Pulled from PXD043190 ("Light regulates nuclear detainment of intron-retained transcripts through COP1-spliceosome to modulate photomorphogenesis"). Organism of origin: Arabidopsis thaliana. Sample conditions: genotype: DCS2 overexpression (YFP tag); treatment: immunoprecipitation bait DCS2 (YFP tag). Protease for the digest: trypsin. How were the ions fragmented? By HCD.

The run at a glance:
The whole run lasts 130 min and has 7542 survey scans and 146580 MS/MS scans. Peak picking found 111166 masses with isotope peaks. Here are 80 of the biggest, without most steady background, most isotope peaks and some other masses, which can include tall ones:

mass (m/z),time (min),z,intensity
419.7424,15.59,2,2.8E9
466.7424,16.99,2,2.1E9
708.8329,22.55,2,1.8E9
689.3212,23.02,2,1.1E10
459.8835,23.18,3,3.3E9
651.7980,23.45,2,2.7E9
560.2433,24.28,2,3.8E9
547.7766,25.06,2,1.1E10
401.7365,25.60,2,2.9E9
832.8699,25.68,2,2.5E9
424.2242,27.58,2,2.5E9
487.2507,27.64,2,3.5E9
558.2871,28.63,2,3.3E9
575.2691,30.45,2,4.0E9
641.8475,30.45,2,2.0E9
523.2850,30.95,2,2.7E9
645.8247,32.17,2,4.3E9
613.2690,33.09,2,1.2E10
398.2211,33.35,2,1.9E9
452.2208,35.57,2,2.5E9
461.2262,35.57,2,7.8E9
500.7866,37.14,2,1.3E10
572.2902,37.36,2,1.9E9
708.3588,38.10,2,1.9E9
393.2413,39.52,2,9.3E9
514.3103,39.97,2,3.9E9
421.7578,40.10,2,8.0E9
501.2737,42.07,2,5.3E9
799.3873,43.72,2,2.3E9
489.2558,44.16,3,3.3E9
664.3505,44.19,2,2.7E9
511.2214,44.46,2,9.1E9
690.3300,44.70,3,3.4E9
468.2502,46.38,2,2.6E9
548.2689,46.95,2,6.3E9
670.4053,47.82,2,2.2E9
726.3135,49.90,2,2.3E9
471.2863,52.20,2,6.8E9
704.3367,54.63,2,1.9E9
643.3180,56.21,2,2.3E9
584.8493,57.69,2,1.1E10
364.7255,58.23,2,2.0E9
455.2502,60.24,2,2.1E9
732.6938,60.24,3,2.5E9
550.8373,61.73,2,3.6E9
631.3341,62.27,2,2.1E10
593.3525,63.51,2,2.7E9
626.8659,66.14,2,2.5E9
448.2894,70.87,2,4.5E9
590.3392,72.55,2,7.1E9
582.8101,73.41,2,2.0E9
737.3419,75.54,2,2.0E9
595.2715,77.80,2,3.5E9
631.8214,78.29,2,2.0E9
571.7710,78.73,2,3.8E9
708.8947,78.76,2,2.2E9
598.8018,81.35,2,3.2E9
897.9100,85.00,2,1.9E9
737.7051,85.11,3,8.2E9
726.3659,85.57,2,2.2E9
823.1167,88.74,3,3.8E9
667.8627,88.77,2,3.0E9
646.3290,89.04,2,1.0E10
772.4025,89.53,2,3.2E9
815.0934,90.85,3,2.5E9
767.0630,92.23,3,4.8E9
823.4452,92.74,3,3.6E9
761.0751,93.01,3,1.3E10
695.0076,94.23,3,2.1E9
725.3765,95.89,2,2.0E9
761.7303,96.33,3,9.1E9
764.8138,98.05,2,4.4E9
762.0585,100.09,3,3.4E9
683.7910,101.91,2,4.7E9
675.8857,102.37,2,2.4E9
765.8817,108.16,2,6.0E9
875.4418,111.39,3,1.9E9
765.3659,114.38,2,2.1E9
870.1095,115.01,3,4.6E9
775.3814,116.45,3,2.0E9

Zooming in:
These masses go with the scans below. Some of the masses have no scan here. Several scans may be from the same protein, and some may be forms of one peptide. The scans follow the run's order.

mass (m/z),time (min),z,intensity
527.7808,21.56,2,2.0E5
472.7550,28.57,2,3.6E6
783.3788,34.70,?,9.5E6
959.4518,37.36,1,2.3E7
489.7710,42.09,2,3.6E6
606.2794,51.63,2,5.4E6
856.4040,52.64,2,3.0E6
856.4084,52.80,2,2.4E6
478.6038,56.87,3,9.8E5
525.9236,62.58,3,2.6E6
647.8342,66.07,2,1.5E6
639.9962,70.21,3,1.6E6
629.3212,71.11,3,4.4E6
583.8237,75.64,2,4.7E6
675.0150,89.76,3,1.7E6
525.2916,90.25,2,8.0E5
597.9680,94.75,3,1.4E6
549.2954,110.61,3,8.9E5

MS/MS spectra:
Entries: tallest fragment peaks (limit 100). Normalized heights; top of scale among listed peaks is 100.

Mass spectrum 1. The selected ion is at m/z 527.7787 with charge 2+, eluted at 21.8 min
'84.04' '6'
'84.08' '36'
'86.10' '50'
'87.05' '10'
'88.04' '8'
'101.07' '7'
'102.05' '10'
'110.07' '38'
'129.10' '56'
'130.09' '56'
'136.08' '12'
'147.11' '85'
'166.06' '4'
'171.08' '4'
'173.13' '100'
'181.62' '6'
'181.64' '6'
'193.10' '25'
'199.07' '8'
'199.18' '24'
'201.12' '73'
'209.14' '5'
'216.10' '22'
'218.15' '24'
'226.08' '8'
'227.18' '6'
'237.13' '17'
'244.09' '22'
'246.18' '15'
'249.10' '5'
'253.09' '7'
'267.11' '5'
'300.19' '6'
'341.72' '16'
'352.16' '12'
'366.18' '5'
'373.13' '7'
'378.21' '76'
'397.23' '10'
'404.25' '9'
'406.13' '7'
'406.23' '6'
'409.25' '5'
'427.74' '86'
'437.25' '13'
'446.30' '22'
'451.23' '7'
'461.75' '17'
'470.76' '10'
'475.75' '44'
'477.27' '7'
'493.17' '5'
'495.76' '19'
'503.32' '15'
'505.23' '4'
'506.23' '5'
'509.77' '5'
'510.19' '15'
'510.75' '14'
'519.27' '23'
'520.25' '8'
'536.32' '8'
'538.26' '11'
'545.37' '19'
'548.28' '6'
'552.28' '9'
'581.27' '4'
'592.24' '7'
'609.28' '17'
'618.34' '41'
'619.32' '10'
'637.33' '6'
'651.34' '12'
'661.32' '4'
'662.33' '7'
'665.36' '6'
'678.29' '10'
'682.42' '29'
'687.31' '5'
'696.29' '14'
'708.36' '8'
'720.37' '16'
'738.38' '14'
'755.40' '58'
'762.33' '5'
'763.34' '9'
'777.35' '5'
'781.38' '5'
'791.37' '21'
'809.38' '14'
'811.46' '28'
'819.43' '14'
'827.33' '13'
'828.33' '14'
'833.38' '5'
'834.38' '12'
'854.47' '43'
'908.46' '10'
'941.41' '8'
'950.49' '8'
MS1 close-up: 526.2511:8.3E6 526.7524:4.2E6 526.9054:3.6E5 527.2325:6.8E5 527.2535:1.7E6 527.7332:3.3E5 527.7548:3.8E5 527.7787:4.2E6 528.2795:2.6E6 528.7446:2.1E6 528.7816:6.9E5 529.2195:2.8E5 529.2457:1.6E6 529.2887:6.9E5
Sequence: NEEHVSLVK, very high, 99%
Source protein: 14-3-3-like protein G-BOX factor 14 kappa (GRF8, P48348)
Fragment ions:
147.11 y1
130.09 y1-NH3
129.10 y1-H2O
86.10 imm L/I
110.07 imm H
84.08 imm K-NH3
682.42 y6
811.46 y7
519.27 prec-NH3++
446.30 y4
216.10 a2
244.09 b2
791.37 b7-H2O
545.37 y5
461.75 y8-H2O++
341.72 y6++
246.18 y2
510.19 b4
696.29 b6
809.38 b7
437.25 HVSL internal
470.76 y8++
87.05 a1
678.29 b6-H2O
397.23 y7-H2O++
102.05 imm E
226.08 b2-H2O
592.24 b5-NH3
373.13 b3
406.23 y7++
300.19 VSL internal
84.04 imm E-H2O
366.18 EHV internal
493.17 b4-NH3
781.38 a7

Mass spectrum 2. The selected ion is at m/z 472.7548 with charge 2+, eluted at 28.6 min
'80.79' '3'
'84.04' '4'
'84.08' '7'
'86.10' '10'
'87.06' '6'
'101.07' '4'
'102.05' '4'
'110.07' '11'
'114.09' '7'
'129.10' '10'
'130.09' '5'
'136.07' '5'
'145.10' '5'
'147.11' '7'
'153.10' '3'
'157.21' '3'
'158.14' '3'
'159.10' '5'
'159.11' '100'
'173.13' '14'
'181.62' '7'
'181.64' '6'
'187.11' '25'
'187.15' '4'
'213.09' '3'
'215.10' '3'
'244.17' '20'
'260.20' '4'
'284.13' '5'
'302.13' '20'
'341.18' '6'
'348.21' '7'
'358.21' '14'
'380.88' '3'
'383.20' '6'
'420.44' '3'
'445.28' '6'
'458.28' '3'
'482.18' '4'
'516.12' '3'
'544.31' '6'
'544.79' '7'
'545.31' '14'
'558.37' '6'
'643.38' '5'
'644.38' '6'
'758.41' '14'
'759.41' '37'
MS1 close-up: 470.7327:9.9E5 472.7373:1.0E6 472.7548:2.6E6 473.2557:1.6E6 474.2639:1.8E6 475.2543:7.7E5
Sequence: SVDVSVNPK, very high, 99%
Source protein: Transcription regulator (AXX17_At1g01200, A0A178WMX0)
Fragment ions:
159.11 a2
187.11 b2
302.13 b3
244.17 y2
758.41 y7
358.21 y3
129.10 y1-H2O
84.08 imm K-NH3
147.11 y1
87.06 imm N
544.31 y5
341.18 y3-NH3
383.20 b4-H2O
643.38 y6
130.09 y1-NH3
284.13 b3-H2O
215.10 VD internal

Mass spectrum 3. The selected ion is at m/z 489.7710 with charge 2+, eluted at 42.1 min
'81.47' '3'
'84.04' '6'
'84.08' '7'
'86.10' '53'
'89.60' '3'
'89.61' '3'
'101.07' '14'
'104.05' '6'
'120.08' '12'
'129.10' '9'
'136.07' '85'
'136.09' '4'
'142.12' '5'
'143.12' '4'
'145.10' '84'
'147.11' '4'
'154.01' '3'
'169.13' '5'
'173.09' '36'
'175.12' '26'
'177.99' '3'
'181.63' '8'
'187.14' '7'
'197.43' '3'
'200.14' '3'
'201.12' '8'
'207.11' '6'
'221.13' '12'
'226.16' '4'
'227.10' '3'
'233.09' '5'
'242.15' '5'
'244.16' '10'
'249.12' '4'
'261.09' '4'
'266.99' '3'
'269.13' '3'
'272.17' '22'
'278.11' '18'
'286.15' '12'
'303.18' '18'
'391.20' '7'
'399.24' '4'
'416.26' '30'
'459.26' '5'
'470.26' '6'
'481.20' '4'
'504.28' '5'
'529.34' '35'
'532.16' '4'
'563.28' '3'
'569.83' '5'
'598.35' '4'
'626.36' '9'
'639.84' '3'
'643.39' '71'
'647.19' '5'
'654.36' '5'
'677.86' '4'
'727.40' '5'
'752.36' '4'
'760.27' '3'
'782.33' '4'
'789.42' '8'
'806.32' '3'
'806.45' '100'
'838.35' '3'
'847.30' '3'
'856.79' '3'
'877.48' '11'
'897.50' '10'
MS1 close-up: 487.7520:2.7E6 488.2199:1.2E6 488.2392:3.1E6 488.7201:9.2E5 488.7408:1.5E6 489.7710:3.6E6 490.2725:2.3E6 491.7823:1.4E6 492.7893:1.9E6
Sequence: TAYNLIQR, very high, 99%
Source protein: Transcription regulator (AXX17_At1g01200, A0A178WMX0)
Fragment ions:
806.45 y6
136.07 imm Y
145.10 a2
643.39 y5
86.10 imm L/I
173.09 b2
529.34 y4
416.26 y3
175.12 y1
278.11 YN internal
303.18 y2
101.07 imm Q
286.15 y2-NH3
877.48 y7
626.36 y5-NH3
789.42 y6-NH3
391.20 YNL internal
84.04 imm Q-NH3
242.15 IQ internal
504.28 YNLI internal
399.24 y3-NH3
563.28 b5

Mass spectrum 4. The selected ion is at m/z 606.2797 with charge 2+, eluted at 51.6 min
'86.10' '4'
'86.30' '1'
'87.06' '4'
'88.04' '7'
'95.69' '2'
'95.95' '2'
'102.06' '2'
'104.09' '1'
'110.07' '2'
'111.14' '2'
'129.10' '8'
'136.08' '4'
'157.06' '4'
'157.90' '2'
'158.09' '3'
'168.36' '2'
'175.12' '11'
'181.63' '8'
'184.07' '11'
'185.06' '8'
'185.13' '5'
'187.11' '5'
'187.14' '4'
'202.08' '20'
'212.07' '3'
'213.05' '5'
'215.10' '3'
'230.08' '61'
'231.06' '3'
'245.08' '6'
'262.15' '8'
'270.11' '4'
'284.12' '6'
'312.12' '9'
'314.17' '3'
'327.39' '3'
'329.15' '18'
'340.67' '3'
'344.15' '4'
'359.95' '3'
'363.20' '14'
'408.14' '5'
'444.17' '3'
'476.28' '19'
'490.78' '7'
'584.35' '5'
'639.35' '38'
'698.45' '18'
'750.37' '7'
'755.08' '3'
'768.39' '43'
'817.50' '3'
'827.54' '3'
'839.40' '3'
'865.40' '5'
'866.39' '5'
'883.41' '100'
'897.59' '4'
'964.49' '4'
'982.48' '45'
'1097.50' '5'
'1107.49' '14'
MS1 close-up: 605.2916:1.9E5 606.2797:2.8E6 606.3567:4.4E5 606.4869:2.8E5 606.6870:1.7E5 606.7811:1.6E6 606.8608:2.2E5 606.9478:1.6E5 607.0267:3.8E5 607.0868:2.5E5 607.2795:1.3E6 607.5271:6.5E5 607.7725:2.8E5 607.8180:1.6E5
Sequence: NDVDEYLTSR, very high, 99%
Source protein: Transcription regulator (AXX17_At1g01200, A0A178WMX0)
Fragment ions:
883.41 y7
230.08 b2
982.48 y8
768.39 y6
639.35 y5
202.08 a2
476.28 y4
329.15 b3
363.20 y3
175.12 y1
312.12 b3-NH3
262.15 y2
88.04 imm D
750.37 y6-H2O
245.08 DE internal
187.11 DV-CO internal
213.05 b2-NH3
865.40 y7-H2O
408.14 DEY internal
866.39 y7-NH3
87.06 a1
86.10 imm L/I
344.15 VDE internal
136.08 imm Y
212.07 b2-H2O
444.17 b4
215.10 DV internal
158.09 y1-NH3
102.06 imm E

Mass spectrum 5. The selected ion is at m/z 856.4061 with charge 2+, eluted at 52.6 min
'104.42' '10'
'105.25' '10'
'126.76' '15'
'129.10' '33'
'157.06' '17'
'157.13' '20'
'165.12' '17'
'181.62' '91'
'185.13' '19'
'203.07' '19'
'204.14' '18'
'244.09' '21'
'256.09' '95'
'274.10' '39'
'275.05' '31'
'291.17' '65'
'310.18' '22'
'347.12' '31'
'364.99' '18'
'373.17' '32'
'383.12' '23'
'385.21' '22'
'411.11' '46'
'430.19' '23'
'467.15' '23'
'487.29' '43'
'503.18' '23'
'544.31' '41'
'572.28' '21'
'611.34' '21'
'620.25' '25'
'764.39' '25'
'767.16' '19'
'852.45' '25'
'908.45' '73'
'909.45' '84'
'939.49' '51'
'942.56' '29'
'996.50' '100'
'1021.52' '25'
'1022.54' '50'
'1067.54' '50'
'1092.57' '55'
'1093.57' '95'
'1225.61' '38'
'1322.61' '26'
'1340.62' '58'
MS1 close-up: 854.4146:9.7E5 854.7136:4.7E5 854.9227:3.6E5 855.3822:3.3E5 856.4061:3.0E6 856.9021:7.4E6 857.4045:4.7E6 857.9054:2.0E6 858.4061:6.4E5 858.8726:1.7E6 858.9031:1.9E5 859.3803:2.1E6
Sequence: SSSSGDVALGSGYGPVSGK, very high, 99%
Source protein: Transcription regulator (AXX17_At1g01200, A0A178WMX0)
Fragment ions:
909.45 y10 13C
908.45 y10
291.17 y3
1092.57 y12
487.29 y5
544.31 y6
129.10 y1-H2O
1021.52 y11
620.25 b7
764.39 y8
503.18 b6-H2O
244.09 b3-H2O
204.14 y2
157.06 b2-H2O

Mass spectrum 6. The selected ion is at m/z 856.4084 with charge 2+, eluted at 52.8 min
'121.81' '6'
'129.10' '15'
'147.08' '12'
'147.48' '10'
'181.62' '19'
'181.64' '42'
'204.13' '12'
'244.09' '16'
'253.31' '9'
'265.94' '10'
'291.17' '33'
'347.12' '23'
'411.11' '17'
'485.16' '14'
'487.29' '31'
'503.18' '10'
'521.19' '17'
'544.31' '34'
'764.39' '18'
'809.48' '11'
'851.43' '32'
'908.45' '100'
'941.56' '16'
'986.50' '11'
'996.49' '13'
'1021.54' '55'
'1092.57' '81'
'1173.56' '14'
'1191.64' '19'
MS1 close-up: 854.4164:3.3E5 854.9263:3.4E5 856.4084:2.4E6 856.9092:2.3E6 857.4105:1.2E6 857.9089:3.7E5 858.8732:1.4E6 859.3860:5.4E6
Same precursor as scan 5 and at about the same time. The peaks in common include that scan's y2, y3, y5, y6, y8, y10, y11 and y12.
Sequence: SSSSGDVALGSGYGPVSGK, very high, 99%
Source protein: Transcription regulator (AXX17_At1g01200, A0A178WMX0)
Fragment ions:
908.45 y10
1092.57 y12
1021.54 y11
544.31 y6
291.17 y3
851.43 y9
487.29 y5
347.12 SSGD internal
1191.64 y13
764.39 y8
521.19 b6
244.09 b3-H2O
129.10 y1-H2O
204.13 y2
147.08 a2
503.18 b6-H2O

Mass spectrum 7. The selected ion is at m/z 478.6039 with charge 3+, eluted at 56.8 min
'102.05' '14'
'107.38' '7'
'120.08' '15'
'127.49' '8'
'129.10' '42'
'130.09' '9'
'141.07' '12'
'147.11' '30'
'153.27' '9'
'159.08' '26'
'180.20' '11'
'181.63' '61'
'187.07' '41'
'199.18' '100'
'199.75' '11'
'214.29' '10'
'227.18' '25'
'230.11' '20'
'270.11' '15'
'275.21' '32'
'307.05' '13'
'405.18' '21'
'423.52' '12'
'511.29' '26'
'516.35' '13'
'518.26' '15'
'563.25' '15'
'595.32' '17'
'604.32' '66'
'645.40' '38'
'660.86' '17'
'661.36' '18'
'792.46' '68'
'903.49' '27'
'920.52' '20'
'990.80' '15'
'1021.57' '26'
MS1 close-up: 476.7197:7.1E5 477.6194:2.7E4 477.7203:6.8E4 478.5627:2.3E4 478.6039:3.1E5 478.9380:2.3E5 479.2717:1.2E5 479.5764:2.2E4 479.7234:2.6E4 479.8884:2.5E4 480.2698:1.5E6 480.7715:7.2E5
Sequence: LLGETQFEQIKK, very high, 99%
Source protein: Mitochondrial metalloendopeptidase OMA1 (OMA1, Q9FLI5)
Fragment ions:
199.18 a2
792.46 y6
604.32 y10++
129.10 y1-H2O
187.07 GE internal
645.40 y5
275.21 y2
147.11 y1
903.49 y7-NH3
159.08 GE-CO internal
1021.57 y8
511.29 y8++
227.18 b2
405.18 QFE internal
920.52 y7
230.11 TQ internal
660.86 y11++
595.32 y10-H2O++
120.08 imm F
102.05 imm E
516.35 y4
130.09 y1-NH3

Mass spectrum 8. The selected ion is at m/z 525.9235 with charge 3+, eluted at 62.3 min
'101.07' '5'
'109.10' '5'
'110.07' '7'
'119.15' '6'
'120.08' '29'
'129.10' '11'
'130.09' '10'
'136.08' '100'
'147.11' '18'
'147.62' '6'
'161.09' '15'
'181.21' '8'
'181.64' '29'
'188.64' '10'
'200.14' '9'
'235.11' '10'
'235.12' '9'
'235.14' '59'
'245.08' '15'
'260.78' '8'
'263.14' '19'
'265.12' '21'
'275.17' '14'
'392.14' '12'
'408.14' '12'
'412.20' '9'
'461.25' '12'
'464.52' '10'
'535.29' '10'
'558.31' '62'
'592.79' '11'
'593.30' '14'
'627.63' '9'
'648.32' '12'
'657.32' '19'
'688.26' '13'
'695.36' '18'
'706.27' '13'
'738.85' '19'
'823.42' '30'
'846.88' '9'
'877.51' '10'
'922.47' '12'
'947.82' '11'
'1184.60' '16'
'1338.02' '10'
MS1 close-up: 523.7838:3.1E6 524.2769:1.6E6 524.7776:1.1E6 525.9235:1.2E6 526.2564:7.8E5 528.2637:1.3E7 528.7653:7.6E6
Sequence: VYEDFVQHPWQK, very high, 99%
Source protein: Transcription regulator (AXX17_At1g01200, A0A178WMX0)
Fragment ions:
136.08 imm Y
558.31 y4
235.14 a2
823.42 y6
120.08 imm F
263.14 b2
738.85 y11++
657.32 y10++
147.11 y1
695.36 y5
1184.60 y9
245.08 ED internal
275.17 y2
593.30 y9++ 13C
648.32 y10-H2O++
408.14 YED internal
392.14 EDF internal
461.25 y3
129.10 y1-H2O
592.79 y9++
130.09 y1-NH3
535.29 y8++
412.20 PWQ internal
110.07 imm H
101.07 imm Q

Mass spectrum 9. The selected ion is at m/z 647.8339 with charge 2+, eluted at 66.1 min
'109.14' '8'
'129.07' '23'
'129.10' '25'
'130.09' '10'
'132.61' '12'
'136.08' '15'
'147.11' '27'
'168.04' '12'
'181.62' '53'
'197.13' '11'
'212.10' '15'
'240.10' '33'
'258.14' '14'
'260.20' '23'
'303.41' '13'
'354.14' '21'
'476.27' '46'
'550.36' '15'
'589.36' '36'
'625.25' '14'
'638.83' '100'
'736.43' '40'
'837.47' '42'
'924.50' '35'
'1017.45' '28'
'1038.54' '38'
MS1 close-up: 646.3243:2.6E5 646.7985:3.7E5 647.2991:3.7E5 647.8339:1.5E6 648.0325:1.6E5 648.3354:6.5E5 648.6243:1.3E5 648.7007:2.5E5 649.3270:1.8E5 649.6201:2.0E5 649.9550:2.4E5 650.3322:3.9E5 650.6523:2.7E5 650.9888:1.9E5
Sequence: QQNSTFLSELK, very high, 99%
Source protein: Transcription regulator (AXX17_At1g01200, A0A178WMX0)
Fragment ions:
638.83 prec-H2O++
476.27 y4
837.47 y7
736.43 y6
1038.54 y9
589.36 y5
924.50 y8
240.10 b2-NH3
1017.45 b9-H2O
147.11 y1
129.10 y1-H2O
260.20 y2
354.14 b3-NH3
130.09 y1-NH3

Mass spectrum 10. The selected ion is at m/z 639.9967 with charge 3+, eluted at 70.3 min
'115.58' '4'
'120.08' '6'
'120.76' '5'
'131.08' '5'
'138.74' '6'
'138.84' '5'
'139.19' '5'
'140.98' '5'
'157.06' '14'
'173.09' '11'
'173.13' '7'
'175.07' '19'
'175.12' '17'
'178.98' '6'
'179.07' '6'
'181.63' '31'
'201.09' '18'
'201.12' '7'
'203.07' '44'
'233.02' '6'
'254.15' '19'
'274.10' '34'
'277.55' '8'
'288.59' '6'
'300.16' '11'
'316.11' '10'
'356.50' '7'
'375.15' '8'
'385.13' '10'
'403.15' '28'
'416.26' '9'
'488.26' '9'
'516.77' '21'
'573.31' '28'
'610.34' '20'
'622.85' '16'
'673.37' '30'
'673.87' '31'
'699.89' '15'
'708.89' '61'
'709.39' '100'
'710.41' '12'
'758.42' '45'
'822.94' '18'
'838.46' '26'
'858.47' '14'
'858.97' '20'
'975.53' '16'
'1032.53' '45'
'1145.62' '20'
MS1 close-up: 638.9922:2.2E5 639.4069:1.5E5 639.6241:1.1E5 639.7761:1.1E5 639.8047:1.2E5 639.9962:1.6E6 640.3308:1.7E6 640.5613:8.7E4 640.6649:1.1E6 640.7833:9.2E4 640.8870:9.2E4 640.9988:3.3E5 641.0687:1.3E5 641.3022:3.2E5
Sequence: SDAEVATVIGHEVGHAVAR, very high, 99%
Source protein: Mitochondrial metalloendopeptidase OMA1 (OMA1, Q9FLI5)
Fragment ions:
709.39 y14++ 13C
708.89 y14++
758.42 y15++
1032.53 y10
203.07 b2
274.10 b3
673.87 y13++ 13C
673.37 y13++
403.15 b4
573.31 y11++
838.46 y8
516.77 y10++
858.97 y17++ 13C
610.34 y6
1145.62 y11
175.07 a2
822.94 y16++
201.09 AE internal
175.12 y1
975.53 y9
622.85 y12++
699.89 y14-H2O++
858.47 y17++
300.16 AEV internal
173.09 AT internal
316.11 DAE internal
385.13 b4-H2O
488.26 y9++
416.26 y4
375.15 a4
173.13 TV-CO internal
201.12 TV internal

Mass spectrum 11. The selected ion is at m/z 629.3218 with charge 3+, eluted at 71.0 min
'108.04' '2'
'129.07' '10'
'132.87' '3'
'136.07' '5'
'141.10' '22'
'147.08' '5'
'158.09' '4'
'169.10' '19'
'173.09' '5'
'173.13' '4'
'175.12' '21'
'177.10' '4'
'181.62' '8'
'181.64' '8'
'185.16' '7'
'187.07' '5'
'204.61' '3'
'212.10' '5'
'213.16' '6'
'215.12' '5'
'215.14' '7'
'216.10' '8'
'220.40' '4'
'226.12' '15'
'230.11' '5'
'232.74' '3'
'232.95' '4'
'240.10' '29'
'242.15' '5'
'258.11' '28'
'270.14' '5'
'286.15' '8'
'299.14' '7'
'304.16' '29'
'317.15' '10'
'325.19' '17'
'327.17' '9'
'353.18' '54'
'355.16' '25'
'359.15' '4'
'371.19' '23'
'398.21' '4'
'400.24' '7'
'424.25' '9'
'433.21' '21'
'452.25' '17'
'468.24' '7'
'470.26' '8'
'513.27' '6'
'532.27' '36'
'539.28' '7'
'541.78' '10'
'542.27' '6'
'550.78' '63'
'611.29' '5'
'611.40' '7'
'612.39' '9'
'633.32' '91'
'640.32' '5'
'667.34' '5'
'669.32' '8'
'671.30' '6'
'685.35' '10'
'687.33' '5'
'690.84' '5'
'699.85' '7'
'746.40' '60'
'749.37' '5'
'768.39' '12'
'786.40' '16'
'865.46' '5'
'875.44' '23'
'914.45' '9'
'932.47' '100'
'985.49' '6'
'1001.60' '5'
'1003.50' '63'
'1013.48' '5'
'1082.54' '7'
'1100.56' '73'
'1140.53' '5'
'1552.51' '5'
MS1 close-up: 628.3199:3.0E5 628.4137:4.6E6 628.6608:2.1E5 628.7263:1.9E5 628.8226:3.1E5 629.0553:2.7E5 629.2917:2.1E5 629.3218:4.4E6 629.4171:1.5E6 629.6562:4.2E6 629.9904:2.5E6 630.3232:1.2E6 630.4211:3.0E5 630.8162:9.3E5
Sequence: EQLVSGATPAGELTVEER, very high, 99%
Source protein: 14-3-3-like protein G-BOX factor 14 kappa (GRF8, P48348)
Fragment ions:
932.47 y8
633.32 y5
1100.56 y10
1003.50 y9
550.78 y10++
746.40 y6
353.18 b3-H2O
532.27 y4
240.10 b2-H2O
304.16 y2
258.11 b2
355.16 PAGE internal
371.19 b3
875.44 y7
141.10 PA-CO internal
433.21 y3
175.12 y1
169.10 PA internal
452.25 b4-H2O
786.40 b8
226.12 PAG internal
768.39 b8-H2O
685.35 b7
317.15 SGAT internal
541.78 y10-H2O++
129.07 GA internal
914.45 y8-H2O
327.17 GATP internal
286.15 y2-H2O
216.10 SGA internal
470.26 b4
1082.54 y10-H2O
468.24 PAGEL internal
539.28 b5-H2O
699.85 y14-H2O++
185.16 LV-CO internal
215.14 LT internal
542.27 y10-NH3++
213.16 LV internal
985.49 y9-H2O
667.34 b7-H2O
187.07 GE internal
270.14 ATP internal
242.15 QL internal
173.09 AT internal
230.11 a2
158.09 y1-NH3

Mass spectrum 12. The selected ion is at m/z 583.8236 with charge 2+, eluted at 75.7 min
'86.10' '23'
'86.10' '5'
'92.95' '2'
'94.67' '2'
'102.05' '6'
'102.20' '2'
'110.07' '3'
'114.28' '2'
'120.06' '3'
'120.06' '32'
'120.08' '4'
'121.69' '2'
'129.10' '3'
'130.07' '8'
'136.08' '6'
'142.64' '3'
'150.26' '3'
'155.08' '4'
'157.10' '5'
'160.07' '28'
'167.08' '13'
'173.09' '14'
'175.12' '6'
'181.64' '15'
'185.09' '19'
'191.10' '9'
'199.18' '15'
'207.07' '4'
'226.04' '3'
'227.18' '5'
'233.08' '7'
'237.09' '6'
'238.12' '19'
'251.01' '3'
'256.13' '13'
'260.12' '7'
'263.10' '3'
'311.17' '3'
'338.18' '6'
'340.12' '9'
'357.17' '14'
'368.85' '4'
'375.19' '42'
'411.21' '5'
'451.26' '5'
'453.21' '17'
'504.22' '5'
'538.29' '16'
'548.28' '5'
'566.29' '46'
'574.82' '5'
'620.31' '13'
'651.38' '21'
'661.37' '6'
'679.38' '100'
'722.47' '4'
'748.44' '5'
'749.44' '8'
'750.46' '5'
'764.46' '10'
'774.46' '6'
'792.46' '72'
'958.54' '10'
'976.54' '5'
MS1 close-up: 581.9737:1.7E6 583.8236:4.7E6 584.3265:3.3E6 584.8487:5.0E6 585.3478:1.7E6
Sequence: LLDSHLIPSAT, very high, 98%
Source protein: 14-3-3-like protein G-BOX factor 14 kappa (GRF8, P48348)
Fragment ions:
679.38 b6
792.46 b7
566.29 b5
375.19 y4
120.06 y1
86.10 imm L/I
651.38 a6
185.09 PS internal
238.12 PSA-H2O internal
453.21 LDSH internal
538.29 a5
199.18 a2
173.09 y2-H2O
357.17 y4-H2O
167.08 PS-H2O internal
256.13 PSA internal
958.54 b9-H2O
764.46 a7
340.12 DSH internal
191.10 y2
260.12 y3-H2O
102.05 y1-H2O
338.18 SHL internal
661.37 b6-H2O
774.46 b7-H2O
548.28 b5-H2O
976.54 b9
227.18 b2
157.10 PS-CO internal
451.26 SHLI internal
574.82 prec-H2O++
110.07 imm H

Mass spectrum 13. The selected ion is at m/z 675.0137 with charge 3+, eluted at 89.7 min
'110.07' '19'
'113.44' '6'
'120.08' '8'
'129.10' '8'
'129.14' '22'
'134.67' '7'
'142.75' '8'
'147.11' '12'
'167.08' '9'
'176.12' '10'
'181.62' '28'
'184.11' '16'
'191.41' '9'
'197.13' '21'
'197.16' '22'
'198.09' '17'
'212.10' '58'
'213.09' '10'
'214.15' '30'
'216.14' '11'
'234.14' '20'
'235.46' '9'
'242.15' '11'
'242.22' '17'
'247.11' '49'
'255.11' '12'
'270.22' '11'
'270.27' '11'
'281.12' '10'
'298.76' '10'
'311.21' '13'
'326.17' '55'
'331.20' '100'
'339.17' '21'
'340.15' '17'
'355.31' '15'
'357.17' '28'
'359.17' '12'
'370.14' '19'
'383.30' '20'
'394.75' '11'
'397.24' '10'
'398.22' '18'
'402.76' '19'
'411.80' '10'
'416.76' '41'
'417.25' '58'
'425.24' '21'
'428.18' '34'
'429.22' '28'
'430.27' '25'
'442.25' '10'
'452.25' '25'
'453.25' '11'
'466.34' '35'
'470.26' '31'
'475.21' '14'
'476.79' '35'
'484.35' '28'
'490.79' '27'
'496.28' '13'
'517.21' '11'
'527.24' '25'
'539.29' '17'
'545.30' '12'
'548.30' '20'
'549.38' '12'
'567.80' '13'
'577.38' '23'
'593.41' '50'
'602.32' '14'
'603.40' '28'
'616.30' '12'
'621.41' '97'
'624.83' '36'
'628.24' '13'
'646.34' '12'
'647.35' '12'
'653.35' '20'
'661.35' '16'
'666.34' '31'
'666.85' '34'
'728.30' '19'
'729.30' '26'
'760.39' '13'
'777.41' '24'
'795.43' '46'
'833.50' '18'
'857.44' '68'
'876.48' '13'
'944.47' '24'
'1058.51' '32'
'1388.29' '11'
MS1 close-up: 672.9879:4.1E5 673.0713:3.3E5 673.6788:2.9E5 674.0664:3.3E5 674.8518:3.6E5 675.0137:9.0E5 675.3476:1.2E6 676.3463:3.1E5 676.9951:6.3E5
Sequence: QIDLPLDVANSPNTDVPSK, very high, 99%
Source protein: Transcription regulator (AXX17_At1g01200, A0A178WMX0)
Fragment ions:
331.20 y3
857.44 y8
326.17 DLP internal
795.43 b7
428.18 PNTD internal
1058.51 y10
470.26 b4
214.15 a2
357.17 b3
429.22 y8++
527.24 PNTDV internal
452.25 b4-H2O
430.27 y4
944.47 y9
777.41 b7-H2O
339.17 b3-H2O
425.24 PLDV internal
234.14 y2
340.15 b3-NH3
760.39 y7
876.48 b8-H2O
496.28 PLDVA internal
646.34 y6
147.11 y1
545.30 y5
216.14 y2-H2O
242.15 b2
129.10 y1-H2O

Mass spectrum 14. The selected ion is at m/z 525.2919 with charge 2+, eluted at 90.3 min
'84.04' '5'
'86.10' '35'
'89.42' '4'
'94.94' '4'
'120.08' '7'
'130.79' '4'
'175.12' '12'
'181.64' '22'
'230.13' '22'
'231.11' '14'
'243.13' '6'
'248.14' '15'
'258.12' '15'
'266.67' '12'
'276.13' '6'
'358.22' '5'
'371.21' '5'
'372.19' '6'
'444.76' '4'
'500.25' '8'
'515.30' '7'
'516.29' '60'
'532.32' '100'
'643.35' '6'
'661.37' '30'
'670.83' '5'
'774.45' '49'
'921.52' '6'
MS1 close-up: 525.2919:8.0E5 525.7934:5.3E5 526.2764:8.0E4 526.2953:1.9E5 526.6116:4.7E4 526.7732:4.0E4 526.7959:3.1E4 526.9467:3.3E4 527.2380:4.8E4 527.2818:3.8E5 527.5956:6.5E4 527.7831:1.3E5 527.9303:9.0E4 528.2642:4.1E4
Sequence: QFLEPFLR, very high, 99%
Source protein: Transcription regulator (AXX17_At1g01200, A0A178WMX0)
Fragment ions:
532.32 y4
516.29 prec-H2O++
774.45 y6
86.10 imm L/I
661.37 y5
248.14 a2
258.12 b2-H2O
175.12 y1
266.67 y4++
500.25 b4-H2O
515.30 y4-NH3
120.08 imm F
643.35 y5-H2O
372.19 b3-NH3
276.13 b2
243.13 LE internal
921.52 y7
371.21 b3-H2O
84.04 imm E-H2O
358.22 PFL internal

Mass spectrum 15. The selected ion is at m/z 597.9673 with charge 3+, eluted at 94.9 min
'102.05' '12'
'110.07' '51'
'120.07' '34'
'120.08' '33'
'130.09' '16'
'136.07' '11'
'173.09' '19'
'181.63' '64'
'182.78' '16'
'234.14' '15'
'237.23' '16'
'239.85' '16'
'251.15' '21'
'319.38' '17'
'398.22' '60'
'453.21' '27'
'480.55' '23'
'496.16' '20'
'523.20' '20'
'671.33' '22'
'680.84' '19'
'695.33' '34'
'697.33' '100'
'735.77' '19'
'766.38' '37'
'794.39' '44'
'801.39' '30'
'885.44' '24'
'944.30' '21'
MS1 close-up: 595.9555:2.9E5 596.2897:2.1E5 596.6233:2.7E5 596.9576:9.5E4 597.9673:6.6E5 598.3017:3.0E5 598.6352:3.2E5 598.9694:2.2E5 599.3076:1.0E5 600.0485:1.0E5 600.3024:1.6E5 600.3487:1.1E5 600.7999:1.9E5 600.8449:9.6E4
Sequence: IFHPSDPLSDLHLEAT, high, 90%
Source protein: Transcription regulator (AXX17_At1g01200, A0A178WMX0)
Fragment ions:
697.33 b6
398.22 b3
110.07 imm H
794.39 b7
766.38 y14++
120.07 y1
120.08 imm F
801.39 b14++
453.21 SDLH internal
885.44 y8
671.33 b12-H2O++
251.15 LH internal
173.09 y2-H2O
102.05 y1-H2O

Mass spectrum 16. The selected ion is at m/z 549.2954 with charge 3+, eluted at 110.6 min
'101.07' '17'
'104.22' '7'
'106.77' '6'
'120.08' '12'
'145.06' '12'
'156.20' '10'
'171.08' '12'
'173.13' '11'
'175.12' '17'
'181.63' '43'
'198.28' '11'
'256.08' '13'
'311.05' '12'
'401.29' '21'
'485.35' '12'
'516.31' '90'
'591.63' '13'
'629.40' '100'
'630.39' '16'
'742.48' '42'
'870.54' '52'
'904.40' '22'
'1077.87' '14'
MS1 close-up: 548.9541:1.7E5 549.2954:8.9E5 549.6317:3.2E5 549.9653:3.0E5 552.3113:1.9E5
Sequence: SGSSESLQQLIDIIR, very high, 99%
Source protein: Transcription regulator (AXX17_At1g01200, A0A178WMX0)
Fragment ions:
629.40 y5
516.31 y4
870.54 y7
742.48 y6
904.40 b9
401.29 y3
101.07 imm Q
175.12 y1
145.06 b2

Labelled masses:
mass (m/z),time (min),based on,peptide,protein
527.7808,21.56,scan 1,NEEHVSLVK,GRF8
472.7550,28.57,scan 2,SVDVSVNPK,Transcription regulator (A0A178WMX0)
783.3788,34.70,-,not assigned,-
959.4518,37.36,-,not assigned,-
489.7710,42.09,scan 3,TAYNLIQR,Transcription regulator (A0A178WMX0)
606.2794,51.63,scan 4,NDVDEYLTSR,Transcription regulator (A0A178WMX0)
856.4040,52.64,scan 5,SSSSGDVALGSGYGPVSGK,Transcription regulator (A0A178WMX0)
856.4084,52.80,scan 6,SSSSGDVALGSGYGPVSGK,Transcription regulator (A0A178WMX0)
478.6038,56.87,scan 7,LLGETQFEQIKK,OMA1
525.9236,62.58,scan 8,VYEDFVQHPWQK,Transcription regulator (A0A178WMX0)
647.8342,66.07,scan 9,QQNSTFLSELK,Transcription regulator (A0A178WMX0)
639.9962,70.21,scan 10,SDAEVATVIGHEVGHAVAR,OMA1
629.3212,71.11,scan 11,EQLVSGATPAGELTVEER,GRF8
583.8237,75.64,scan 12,LLDSHLIPSAT,GRF8
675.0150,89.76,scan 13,QIDLPLDVANSPNTDVPSK,Transcription regulator (A0A178WMX0)
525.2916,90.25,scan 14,QFLEPFLR,Transcription regulator (A0A178WMX0)
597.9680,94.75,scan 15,IFHPSDPLSDLHLEAT,Transcription regulator (A0A178WMX0)
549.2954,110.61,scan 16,SGSSESLQQLIDIIR,Transcription regulator (A0A178WMX0)

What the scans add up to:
- Scans 1, 11 and 12: 3 peptides of 14-3-3-like protein G-BOX factor 14 kappa (GRF8, P48348). These scans cover residues 31-48, 81-89 and 109-119 of its 248 residues.
- Scans 2, 3, 4, 5, 6, 8, 9, 13, 14, 15 and 16: 10 peptides of Transcription regulator (AXX17_At1g01200, A0A178WMX0). These scans cover residues 466-473, 597-612, 887-895, 1194-1212, 1469-1480, 1493-1511, 1786-1800, 2069-2076 and 2175-2195 of its 2378 residues.
- Scans 7 and 10: 2 peptides of Mitochondrial metalloendopeptidase OMA1 (OMA1, Q9FLI5). These scans cover residues 189-200 and 342-360 of its 485 residues.